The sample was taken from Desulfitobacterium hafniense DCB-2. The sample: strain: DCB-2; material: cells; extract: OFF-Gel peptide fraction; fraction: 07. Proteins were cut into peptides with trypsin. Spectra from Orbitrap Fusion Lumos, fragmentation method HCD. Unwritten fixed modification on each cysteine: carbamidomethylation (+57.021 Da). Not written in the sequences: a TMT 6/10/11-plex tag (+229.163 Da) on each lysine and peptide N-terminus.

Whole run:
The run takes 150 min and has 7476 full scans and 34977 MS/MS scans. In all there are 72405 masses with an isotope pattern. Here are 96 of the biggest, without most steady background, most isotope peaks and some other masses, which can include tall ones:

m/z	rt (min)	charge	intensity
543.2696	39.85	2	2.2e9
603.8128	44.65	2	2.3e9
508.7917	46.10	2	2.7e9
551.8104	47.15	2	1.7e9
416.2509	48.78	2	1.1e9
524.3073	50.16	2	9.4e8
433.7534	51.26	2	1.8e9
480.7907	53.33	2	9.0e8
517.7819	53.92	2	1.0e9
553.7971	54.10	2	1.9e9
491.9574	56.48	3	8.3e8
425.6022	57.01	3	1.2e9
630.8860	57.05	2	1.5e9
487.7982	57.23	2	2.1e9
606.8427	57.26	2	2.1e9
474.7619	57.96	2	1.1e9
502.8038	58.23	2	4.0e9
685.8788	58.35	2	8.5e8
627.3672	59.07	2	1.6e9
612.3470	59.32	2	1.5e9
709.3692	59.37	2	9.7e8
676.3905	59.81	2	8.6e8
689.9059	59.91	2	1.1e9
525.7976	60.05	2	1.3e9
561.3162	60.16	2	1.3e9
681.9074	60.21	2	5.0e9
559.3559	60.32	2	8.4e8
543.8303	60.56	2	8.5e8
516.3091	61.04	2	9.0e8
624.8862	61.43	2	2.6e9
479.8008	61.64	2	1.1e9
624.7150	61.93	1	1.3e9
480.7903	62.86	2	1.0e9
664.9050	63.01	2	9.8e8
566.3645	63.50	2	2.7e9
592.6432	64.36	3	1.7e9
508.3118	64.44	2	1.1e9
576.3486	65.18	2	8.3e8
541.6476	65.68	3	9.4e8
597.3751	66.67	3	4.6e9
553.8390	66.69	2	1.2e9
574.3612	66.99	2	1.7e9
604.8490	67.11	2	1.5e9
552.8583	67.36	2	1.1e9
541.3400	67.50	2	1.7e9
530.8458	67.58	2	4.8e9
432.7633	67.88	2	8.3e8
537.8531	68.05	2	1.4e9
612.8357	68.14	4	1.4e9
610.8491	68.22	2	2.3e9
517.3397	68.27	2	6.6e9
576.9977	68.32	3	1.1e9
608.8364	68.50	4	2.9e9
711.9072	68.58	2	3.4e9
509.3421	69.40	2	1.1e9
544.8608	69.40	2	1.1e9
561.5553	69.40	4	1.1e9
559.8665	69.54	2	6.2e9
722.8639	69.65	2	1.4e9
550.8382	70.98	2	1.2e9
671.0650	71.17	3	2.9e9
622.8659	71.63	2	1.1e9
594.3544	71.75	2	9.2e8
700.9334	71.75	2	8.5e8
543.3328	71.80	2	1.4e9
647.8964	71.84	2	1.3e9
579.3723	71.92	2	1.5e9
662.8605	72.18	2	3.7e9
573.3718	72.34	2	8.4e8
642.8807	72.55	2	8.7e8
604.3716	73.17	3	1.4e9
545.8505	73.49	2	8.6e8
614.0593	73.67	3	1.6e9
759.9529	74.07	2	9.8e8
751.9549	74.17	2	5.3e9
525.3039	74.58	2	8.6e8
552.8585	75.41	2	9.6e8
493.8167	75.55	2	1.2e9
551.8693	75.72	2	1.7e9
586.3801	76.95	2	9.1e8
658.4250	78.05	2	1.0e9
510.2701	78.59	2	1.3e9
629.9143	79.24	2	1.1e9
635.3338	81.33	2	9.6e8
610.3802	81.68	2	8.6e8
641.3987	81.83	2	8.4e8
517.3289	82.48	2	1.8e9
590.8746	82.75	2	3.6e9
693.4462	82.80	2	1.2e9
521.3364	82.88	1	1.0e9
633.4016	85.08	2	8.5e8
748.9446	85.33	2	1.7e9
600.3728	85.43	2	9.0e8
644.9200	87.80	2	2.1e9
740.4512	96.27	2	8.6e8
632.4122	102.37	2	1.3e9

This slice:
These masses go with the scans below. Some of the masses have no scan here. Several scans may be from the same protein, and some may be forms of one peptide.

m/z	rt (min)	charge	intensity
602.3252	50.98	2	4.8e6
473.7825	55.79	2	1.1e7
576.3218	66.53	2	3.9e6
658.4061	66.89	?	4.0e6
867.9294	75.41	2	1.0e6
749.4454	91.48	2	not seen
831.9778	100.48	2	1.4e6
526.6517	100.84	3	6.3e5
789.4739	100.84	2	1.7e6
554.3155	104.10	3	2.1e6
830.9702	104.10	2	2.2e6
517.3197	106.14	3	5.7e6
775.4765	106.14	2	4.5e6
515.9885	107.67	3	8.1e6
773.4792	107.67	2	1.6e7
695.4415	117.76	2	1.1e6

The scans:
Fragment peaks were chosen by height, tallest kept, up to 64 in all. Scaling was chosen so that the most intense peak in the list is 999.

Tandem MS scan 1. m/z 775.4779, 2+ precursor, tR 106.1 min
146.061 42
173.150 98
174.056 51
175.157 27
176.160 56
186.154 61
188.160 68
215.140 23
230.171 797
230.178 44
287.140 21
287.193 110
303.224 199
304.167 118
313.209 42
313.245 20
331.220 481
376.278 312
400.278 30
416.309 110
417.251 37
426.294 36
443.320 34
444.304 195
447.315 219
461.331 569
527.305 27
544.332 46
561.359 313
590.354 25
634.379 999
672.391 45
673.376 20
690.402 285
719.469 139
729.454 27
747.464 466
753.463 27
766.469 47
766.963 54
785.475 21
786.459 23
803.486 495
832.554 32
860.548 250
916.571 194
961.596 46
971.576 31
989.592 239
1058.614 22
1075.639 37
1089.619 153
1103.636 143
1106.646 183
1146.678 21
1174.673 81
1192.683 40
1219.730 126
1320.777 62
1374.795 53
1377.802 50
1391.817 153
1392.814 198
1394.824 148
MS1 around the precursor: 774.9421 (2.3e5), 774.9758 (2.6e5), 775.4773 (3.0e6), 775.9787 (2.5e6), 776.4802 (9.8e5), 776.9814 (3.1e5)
Fragment assignments:
ion	m/z
y1+	376.278
y2+	447.315
y3+	561.359
y4+	690.402
y5+	803.486
y6+	916.571
y7+	1106.646
y8+	1219.730
b1+	331.220
b2+	444.304
b3+	634.379
b4+	747.464
b5+	860.548
b6+	989.592
b7+	1103.636
b8+	1174.673
y3-NH3+	544.332
y4-H2O+	672.391
y4-NH3+	673.376
y5-H2O+	785.475
y5-NH3+	786.459
y7-NH3+	1089.619
b2-H2O+	426.294
b4-H2O+	729.454
b6-H2O+	971.576
a1+	303.224
a2+	416.309
a4+	719.469
a5+	832.554
a6+	961.596
a7+	1075.639
a8+	1146.678
precursor-H2O++	766.469
precursor-NH3++	766.963
int LW[+3.9949]	304.167
int LW[+3.9949]I	417.251
tag ion	230.171
Proposed sequence: TLW[+3.9949]ILENAK, probable
From: Outer membrane efflux protein (Dhaf_4479, B8FWI2)

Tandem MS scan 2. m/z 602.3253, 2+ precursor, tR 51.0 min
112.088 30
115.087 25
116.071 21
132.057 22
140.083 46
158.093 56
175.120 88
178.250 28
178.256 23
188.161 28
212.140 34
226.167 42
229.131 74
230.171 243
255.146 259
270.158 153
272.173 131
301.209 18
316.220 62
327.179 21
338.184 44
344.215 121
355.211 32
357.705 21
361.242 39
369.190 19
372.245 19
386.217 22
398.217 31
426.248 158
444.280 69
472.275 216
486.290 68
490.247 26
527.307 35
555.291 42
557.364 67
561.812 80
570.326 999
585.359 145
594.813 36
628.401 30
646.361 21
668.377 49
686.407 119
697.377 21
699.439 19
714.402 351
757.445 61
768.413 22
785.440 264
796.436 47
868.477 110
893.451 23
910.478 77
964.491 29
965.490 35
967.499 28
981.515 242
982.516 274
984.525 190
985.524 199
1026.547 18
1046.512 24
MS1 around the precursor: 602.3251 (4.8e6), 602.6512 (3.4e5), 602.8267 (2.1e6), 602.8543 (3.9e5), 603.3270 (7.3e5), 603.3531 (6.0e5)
Fragment assignments:
ion	m/z
y1+	175.120
y2+	272.173
y4+	490.247
b1+	344.215
b2+	472.275
b3+	585.359
b4+	714.402
b5+	785.440
y1-NH3+	158.093
y2-NH3+	255.146
y3-CH4SO+	355.211
y4-CH4SO+	426.248
y5-CH4SO+	555.291
y6-CH4SO+	668.377
y7-CH4SO+	796.436
b4-NH3+	697.377
b5-NH3+	768.413
b6-CH4SO+	868.477
a1+	316.220
a2+	444.280
a3+	557.364
a4+	686.407
a5+	757.445
precursor-CH4SO++	570.326
Imm-R-NH3	112.088
tag ion	230.171
Proposed sequence: NQLEAM[+15.9949]PR, confident
From: ATPase (DSY0116, Q251Y7)

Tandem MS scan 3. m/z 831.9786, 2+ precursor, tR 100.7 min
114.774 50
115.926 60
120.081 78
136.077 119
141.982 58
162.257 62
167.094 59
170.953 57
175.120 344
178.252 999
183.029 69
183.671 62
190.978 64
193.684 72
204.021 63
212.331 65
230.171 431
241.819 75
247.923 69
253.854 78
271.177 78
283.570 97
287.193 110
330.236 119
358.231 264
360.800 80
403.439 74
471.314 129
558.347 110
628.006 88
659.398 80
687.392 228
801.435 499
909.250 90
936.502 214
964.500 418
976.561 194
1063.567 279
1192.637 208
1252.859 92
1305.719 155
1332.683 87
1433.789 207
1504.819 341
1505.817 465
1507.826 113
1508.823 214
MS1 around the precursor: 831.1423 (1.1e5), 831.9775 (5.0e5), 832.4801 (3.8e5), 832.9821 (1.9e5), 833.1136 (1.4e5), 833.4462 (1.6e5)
Fragment assignments:
ion	m/z
y1+	175.120
y8+	976.561
y10+	1192.637
y11+	1305.719
b1+	287.193
b2+	358.231
b3+	471.314
b4+	558.347
b5+	687.392
b6+	801.435
b7+	964.500
b8+	1063.567
y2-NH3+	271.177
a2+	330.236
a5+	659.398
a7+	936.502
Imm-Y	136.077
tag ion	230.171
Proposed sequence: GALSENYVLQALR, confident
From: ATPase (DSY0116, Q251Y7)

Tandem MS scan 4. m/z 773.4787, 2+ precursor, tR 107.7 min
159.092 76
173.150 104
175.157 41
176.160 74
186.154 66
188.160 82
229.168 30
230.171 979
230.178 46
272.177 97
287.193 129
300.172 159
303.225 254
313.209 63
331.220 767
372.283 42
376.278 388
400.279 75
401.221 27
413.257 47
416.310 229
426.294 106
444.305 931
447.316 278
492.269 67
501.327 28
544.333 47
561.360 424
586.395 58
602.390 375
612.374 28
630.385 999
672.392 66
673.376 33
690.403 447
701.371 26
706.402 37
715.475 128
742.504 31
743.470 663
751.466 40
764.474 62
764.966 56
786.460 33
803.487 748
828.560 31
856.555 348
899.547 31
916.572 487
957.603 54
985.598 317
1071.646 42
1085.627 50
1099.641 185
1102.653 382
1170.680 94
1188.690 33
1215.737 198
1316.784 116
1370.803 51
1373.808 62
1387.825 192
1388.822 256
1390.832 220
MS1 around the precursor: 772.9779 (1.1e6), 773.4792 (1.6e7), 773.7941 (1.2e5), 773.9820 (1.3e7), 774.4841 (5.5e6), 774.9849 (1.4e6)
Relative to scan 1, the neutral mass is about 4.00 Da lighter. Recurring here: scan 1's b1+, b2+, y1+, y2+, y3+, y4+, y5+ and y6+. Shifted by that mass: scan 1's b3+ to 630.385, b4+ to 743.470, b5+ to 856.555, b6+ to 985.598, b7+ to 1099.641.
Fragment assignments:
ion	m/z
y1+	376.278
y2+	447.316
y3+	561.360
y4+	690.403
y5+	803.487
y6+	916.572
y7+	1102.653
y8+	1215.737
b1+	331.220
b2+	444.305
b3+	630.385
b4+	743.470
b5+	856.555
b6+	985.598
b7+	1099.641
b8+	1170.680
y3-NH3+	544.333
y4-H2O+	672.392
y4-NH3+	673.376
y5-NH3+	786.460
y6-NH3+	899.547
y7-NH3+	1085.627
b2-H2O+	426.294
b3-H2O+	612.374
a1+	303.225
a2+	416.310
a3+	602.390
a4+	715.475
a5+	828.560
a6+	957.603
a7+	1071.646
precursor-H2O++	764.474
precursor-NH3++	764.966
int LW-CO	272.177
int LW	300.172
int LWI	413.257
Imm-W	159.092
tag ion	230.171
Proposed sequence: TLWILENAK, confident
From: Outer membrane efflux protein (Dhaf_4479, B8FWI2)

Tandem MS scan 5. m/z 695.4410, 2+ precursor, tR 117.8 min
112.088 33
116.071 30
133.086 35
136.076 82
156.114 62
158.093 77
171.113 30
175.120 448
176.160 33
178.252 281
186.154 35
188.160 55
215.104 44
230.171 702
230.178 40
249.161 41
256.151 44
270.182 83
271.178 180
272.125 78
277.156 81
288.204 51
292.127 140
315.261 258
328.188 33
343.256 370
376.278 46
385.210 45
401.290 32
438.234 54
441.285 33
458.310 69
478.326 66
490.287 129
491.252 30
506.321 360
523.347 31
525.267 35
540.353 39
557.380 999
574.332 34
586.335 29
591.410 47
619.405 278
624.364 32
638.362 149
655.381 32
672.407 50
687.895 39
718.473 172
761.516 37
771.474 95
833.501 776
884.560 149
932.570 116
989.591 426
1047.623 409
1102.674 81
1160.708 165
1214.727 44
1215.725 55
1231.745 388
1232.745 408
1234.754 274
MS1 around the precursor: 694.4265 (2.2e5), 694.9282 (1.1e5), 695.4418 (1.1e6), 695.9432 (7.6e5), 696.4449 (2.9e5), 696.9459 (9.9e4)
Fragment assignments:
ion	m/z
y1+	175.120
y2+	288.204
y3+	401.290
y4+	458.310
y5+	557.380
y6+	672.407
y7+	771.474
y8+	884.560
y9+	1047.623
b1+	343.256
b2+	506.321
b3+	619.405
b4+	718.473
b5+	833.501
b6+	932.570
b7+	989.591
b8+	1102.674
y1-NH3+	158.093
y2-NH3+	271.178
y4-NH3+	441.285
y5-NH3+	540.353
y6-NH3+	655.381
a1+	315.261
a2+	478.326
a3+	591.410
int GL	171.113
int VD	215.104
int YL-CO	249.161
int VGL	270.182
int DVG	272.125
int YL	277.156
int LVD	328.188
int DVGL	385.210
int YLVD	491.252
Imm-R-NH3	112.088
Imm-Y	136.076
tag ion	230.171
Proposed sequence: LYLVDVGLLR, confident
From: ATPase (DSY0116, Q251Y7)

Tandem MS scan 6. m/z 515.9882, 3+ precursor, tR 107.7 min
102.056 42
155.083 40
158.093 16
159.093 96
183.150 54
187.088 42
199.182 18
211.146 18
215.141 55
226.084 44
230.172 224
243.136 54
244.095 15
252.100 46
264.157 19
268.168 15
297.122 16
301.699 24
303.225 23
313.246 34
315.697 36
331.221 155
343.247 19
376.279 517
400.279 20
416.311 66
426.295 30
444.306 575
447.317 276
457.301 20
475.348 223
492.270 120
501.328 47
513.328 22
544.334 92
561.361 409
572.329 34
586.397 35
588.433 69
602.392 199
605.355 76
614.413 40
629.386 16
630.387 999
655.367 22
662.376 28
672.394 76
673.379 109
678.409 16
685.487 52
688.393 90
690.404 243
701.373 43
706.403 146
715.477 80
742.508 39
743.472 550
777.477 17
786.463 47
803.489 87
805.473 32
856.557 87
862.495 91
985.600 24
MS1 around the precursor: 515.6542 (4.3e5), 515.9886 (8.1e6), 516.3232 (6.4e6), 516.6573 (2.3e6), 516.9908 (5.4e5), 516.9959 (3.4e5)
The same neutral mass as scan 4, in a different charge state and at about the same time. Recurring here: that scan's b4+, b5+, b6+, y1+, y2+, y3+, y4+ and y5+.
Fragment assignments:
ion	m/z
y1+	376.279
y2+	447.317
y3+	561.361
y4+	690.404
y5+	803.489
b1+	331.221
b2+	444.306
b3+	630.387
b4+	743.472
b5+	856.557
b6+	985.600
y3-NH3+	544.334
y4-H2O+	672.394
y4-NH3+	673.379
y5-NH3+	786.463
b2-H2O+	426.295
a1+	303.225
a2+	416.311
a3+	602.392
a4+	715.477
int LE-CO	215.141
int EN-H2O	226.084
int LE	243.136
int EN	244.095
Imm-E	102.056
Imm-W	159.093
tag ion	230.172
Proposed sequence: TLWILENAK, confident
From: Outer membrane efflux protein (Dhaf_4479, B8FWI2)

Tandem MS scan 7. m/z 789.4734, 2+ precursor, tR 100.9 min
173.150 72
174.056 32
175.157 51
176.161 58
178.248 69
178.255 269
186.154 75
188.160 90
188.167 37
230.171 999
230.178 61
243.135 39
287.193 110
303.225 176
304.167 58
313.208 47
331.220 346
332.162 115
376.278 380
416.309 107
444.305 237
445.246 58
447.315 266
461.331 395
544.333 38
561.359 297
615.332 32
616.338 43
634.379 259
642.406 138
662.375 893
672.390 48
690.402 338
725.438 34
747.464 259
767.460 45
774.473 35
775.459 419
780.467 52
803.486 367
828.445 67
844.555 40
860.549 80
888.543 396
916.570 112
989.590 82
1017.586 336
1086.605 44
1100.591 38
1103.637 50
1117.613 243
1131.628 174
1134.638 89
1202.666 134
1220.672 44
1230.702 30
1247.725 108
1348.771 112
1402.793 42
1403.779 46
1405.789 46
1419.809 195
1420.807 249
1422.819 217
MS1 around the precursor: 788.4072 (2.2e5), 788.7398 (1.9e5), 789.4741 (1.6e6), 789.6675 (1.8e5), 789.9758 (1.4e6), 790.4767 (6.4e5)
Relative to scan 4, this peptide measures about 31.99 Da heavier. The peaks in common include that scan's b1+, b2+, y1+, y2+, y3+, y4+, y5+ and y6+. Moved by the same mass: scan 4's b3+ to 662.375, b4+ to 775.459, b5+ to 888.543, b6+ to 1017.586, b7+ to 1131.628.
Fragment assignments:
ion	m/z
y1+	376.278
y2+	447.315
y3+	561.359
y4+	690.402
y5+	803.486
y6+	916.570
y7+	1134.638
y8+	1247.725
b1+	331.220
b2+	444.305
b3+	662.375
b4+	775.459
b5+	888.543
b6+	1017.586
b7+	1131.628
b8+	1202.666
y3-NH3+	544.333
y4-H2O+	672.390
y7-NH3+	1117.613
y8-NH3+	1230.702
a1+	303.225
a2+	416.309
a3+	634.379
a4+	747.464
a5+	860.549
a6+	989.590
a7+	1103.637
precursor-H2O++	780.467
int LE	243.135
int LW[+31.9898]-CO	304.167
int LW[+31.9898]	332.162
int LW[+31.9898]I	445.246
tag ion	230.171
Proposed sequence: TLW[+31.9898]ILENAK, probable
From: Outer membrane efflux protein (Dhaf_4479, B8FWI2)

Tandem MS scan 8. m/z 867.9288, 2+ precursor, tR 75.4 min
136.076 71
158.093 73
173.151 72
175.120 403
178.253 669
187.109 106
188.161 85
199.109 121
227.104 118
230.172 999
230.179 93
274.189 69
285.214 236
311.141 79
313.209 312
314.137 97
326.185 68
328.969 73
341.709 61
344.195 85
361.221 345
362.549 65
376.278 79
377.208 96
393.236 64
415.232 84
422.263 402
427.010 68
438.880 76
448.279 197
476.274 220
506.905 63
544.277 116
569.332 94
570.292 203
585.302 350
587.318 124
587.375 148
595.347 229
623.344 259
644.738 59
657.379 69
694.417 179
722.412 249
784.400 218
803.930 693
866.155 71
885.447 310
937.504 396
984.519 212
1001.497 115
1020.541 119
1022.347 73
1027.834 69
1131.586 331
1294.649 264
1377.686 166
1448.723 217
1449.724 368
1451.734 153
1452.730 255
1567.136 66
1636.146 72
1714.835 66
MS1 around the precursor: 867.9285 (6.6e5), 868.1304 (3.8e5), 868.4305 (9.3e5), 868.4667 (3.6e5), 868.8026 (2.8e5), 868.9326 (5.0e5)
Fragment assignments:
ion	m/z
y1+	175.120
y2+	274.189
y3+	361.221
y5+	587.318
b1+	377.208
b7+	1001.497
y1-NH3+	158.093
y3-NH3+	344.195
y5-NH3+	570.292
y8-CH4SO+	784.400
y9-CH4SO+	885.447
y10-CH4SO+	984.519
y11-CH4SO+	1131.586
y12-CH4SO+	1294.649
b2-CH4SO+	476.274
b3-CH4SO+	623.344
b4-CH4SO+	722.412
b7-CH4SO+	937.504
Imm-Y	136.076
tag ion	230.172
Proposed sequence: M[+15.9949]YFVTGGM[+15.9949]PESVR, probable
From: ATPase (DSY0116, Q251Y7)

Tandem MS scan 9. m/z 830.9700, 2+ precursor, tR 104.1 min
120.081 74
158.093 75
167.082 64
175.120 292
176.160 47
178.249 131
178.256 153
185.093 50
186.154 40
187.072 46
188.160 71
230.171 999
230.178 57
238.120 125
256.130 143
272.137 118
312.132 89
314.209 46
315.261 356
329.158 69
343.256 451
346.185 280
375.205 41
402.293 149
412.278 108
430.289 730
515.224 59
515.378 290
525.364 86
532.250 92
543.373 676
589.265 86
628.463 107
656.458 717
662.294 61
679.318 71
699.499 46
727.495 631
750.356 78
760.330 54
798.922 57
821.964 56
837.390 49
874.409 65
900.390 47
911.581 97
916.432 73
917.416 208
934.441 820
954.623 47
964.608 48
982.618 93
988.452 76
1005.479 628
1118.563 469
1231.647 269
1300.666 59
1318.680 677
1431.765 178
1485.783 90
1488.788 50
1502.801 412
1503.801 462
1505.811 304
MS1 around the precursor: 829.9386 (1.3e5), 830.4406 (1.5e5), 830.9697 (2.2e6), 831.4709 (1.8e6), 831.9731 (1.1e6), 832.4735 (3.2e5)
Fragment assignments:
ion	m/z
y1+	175.120
y3+	346.185
y5+	532.250
y6+	679.318
y7+	750.356
y8+	837.390
y9+	934.441
y10+	1005.479
y11+	1118.563
y12+	1231.647
y13+	1318.680
b1+	343.256
b2+	430.289
b3+	543.373
b4+	656.458
b5+	727.495
b7+	911.581
b8+	982.618
y1-NH3+	158.093
y2-NH3+	272.137
y3-NH3+	329.158
y5-NH3+	515.224
y6-NH3+	662.294
y9-H2O+	916.432
y9-NH3+	917.416
y10-NH3+	988.452
y13-H2O+	1300.666
b2-H2O+	412.278
b3-H2O+	525.364
b8-H2O+	964.608
a1+	315.261
a2+	402.293
a3+	515.378
a4+	628.463
a5+	699.499
a8+	954.623
precursor-H2O++	821.964
int PS-H2O	167.082
int PS	185.093
int GE	187.072
int APS-H2O	238.120
int APS	256.130
int SLL	314.209
int PSAFGE	589.265
Imm-F	120.081
tag ion	230.171
Proposed sequence: LSLLAPSAFGEGNR, confident
From: ATPase (DSY0116, Q251Y7)

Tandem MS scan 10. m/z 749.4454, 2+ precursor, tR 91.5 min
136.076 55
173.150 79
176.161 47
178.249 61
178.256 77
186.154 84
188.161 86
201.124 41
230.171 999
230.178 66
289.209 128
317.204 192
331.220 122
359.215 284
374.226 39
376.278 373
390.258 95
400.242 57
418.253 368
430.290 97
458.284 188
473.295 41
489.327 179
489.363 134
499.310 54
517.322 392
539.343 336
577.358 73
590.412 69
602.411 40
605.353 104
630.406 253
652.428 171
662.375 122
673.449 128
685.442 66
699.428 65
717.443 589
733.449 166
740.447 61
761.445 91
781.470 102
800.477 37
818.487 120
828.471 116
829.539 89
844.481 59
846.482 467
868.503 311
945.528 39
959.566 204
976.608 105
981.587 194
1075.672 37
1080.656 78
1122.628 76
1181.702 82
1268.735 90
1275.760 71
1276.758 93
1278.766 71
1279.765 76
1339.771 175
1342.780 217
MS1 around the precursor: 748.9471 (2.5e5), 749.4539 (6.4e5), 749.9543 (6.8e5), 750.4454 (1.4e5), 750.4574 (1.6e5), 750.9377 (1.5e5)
Fragment assignments:
ion	m/z
y1+	376.278
y2+	489.363
y3+	590.412
b1+	359.215
b2+	458.284
b3+	605.353
b4+	662.375
b5+	761.445
y4-CH4SO+	673.449
y6-CH4SO+	829.539
y7-CH4SO+	976.608
y8-CH4SO+	1075.672
b6-CH4SO+	844.481
b7-CH4SO+	945.528
a1+	331.220
a2+	430.290
a3+	577.358
a5+	733.449
precursor-CH4SO++	717.443
precursor-H2O++	740.447
tag ion	230.171
Proposed sequence: EVFGVM[+15.9949]TLK, confident
From: histidine kinase (Dhaf_0197, B8FZI2)

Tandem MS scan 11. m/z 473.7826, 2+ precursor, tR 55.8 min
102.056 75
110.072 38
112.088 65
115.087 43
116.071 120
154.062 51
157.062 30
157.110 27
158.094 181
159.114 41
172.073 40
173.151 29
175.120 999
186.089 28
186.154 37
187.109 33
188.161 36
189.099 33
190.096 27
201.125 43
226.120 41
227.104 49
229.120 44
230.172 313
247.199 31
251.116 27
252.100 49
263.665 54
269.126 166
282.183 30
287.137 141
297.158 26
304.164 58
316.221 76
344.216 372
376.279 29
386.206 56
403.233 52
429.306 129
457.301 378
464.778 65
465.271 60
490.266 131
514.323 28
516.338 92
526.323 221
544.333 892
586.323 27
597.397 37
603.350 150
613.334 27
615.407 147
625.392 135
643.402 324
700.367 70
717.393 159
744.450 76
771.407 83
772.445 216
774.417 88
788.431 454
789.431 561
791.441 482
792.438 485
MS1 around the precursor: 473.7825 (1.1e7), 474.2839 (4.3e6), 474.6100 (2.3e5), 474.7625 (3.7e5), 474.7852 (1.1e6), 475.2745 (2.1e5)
Fragment assignments: none made
Proposed sequence: no confident match

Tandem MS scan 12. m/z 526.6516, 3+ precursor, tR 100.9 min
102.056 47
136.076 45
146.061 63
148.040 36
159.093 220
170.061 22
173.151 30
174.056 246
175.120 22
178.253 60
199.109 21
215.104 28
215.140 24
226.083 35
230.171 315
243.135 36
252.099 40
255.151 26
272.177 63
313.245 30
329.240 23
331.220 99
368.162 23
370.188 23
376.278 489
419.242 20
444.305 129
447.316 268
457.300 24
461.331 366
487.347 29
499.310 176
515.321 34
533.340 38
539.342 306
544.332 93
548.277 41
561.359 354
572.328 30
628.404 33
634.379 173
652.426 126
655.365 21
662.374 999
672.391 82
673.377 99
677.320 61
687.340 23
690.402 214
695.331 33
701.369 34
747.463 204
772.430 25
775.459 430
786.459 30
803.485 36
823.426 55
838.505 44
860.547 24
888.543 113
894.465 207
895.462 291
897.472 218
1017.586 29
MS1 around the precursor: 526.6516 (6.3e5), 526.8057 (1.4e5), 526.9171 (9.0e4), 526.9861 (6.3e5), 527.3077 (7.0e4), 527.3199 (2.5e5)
Same neutral mass as scan 7, in a different charge state and at about the same time. Shared peaks include scan 7's b4+, b5+, b6+, y1+, y2+, y3+, y4+ and y5+.
Fragment assignments:
ion	m/z
y1+	376.278
y2+	447.316
y3+	561.359
y4+	690.402
y5+	803.485
b1+	331.220
b2+	444.305
b3+	662.374
b4+	775.459
b5+	888.543
b6+	1017.586
y3-NH3+	544.332
y4-H2O+	672.391
y4-NH3+	673.377
y5-NH3+	786.459
a3+	634.379
a4+	747.463
a5+	860.547
int LE-CO	215.140
int LE	243.135
Imm-E	102.056
Imm-W	159.093
tag ion	230.171
Proposed sequence: TLW[+31.9898]ILENAK, probable
From: Outer membrane efflux protein (Dhaf_4479, B8FWI2)

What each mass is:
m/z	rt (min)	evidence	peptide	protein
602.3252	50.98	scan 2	NQLEAM[+15.9949]PR	ATPase (Q251Y7)
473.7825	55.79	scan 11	unknown	-
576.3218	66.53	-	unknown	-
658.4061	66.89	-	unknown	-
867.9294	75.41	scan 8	M[+15.9949]YFVTGGM[+15.9949]PESVR	ATPase (Q251Y7)
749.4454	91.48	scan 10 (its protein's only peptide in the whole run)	EVFGVM[+15.9949]TLK	histidine kinase (B8FZI2) (rests on one peptide)
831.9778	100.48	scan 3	GALSENYVLQALR	ATPase (Q251Y7)
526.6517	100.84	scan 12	TLW[+31.9898]ILENAK	Outer membrane efflux protein (B8FWI2)
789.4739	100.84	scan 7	TLW[+31.9898]ILENAK	Outer membrane efflux protein (B8FWI2)
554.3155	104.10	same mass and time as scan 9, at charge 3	LSLLAPSAFGEGNR	ATPase (Q251Y7)
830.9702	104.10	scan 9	LSLLAPSAFGEGNR	ATPase (Q251Y7)
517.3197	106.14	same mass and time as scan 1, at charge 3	TLW[+3.9949]ILENAK	Outer membrane efflux protein (B8FWI2)
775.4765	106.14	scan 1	TLW[+3.9949]ILENAK	Outer membrane efflux protein (B8FWI2)
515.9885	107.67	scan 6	TLWILENAK	Outer membrane efflux protein (B8FWI2)
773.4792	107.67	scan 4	TLWILENAK	Outer membrane efflux protein (B8FWI2)
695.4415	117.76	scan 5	LYLVDVGLLR	ATPase (Q251Y7)

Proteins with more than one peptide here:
- Scans 2, 3, 5, 8 and 9: 5 peptides of ATPase (DSY0116, Q251Y7). These scans cover residues 195-207, 314-323, 325-338 and 345-365 of its 455 residues.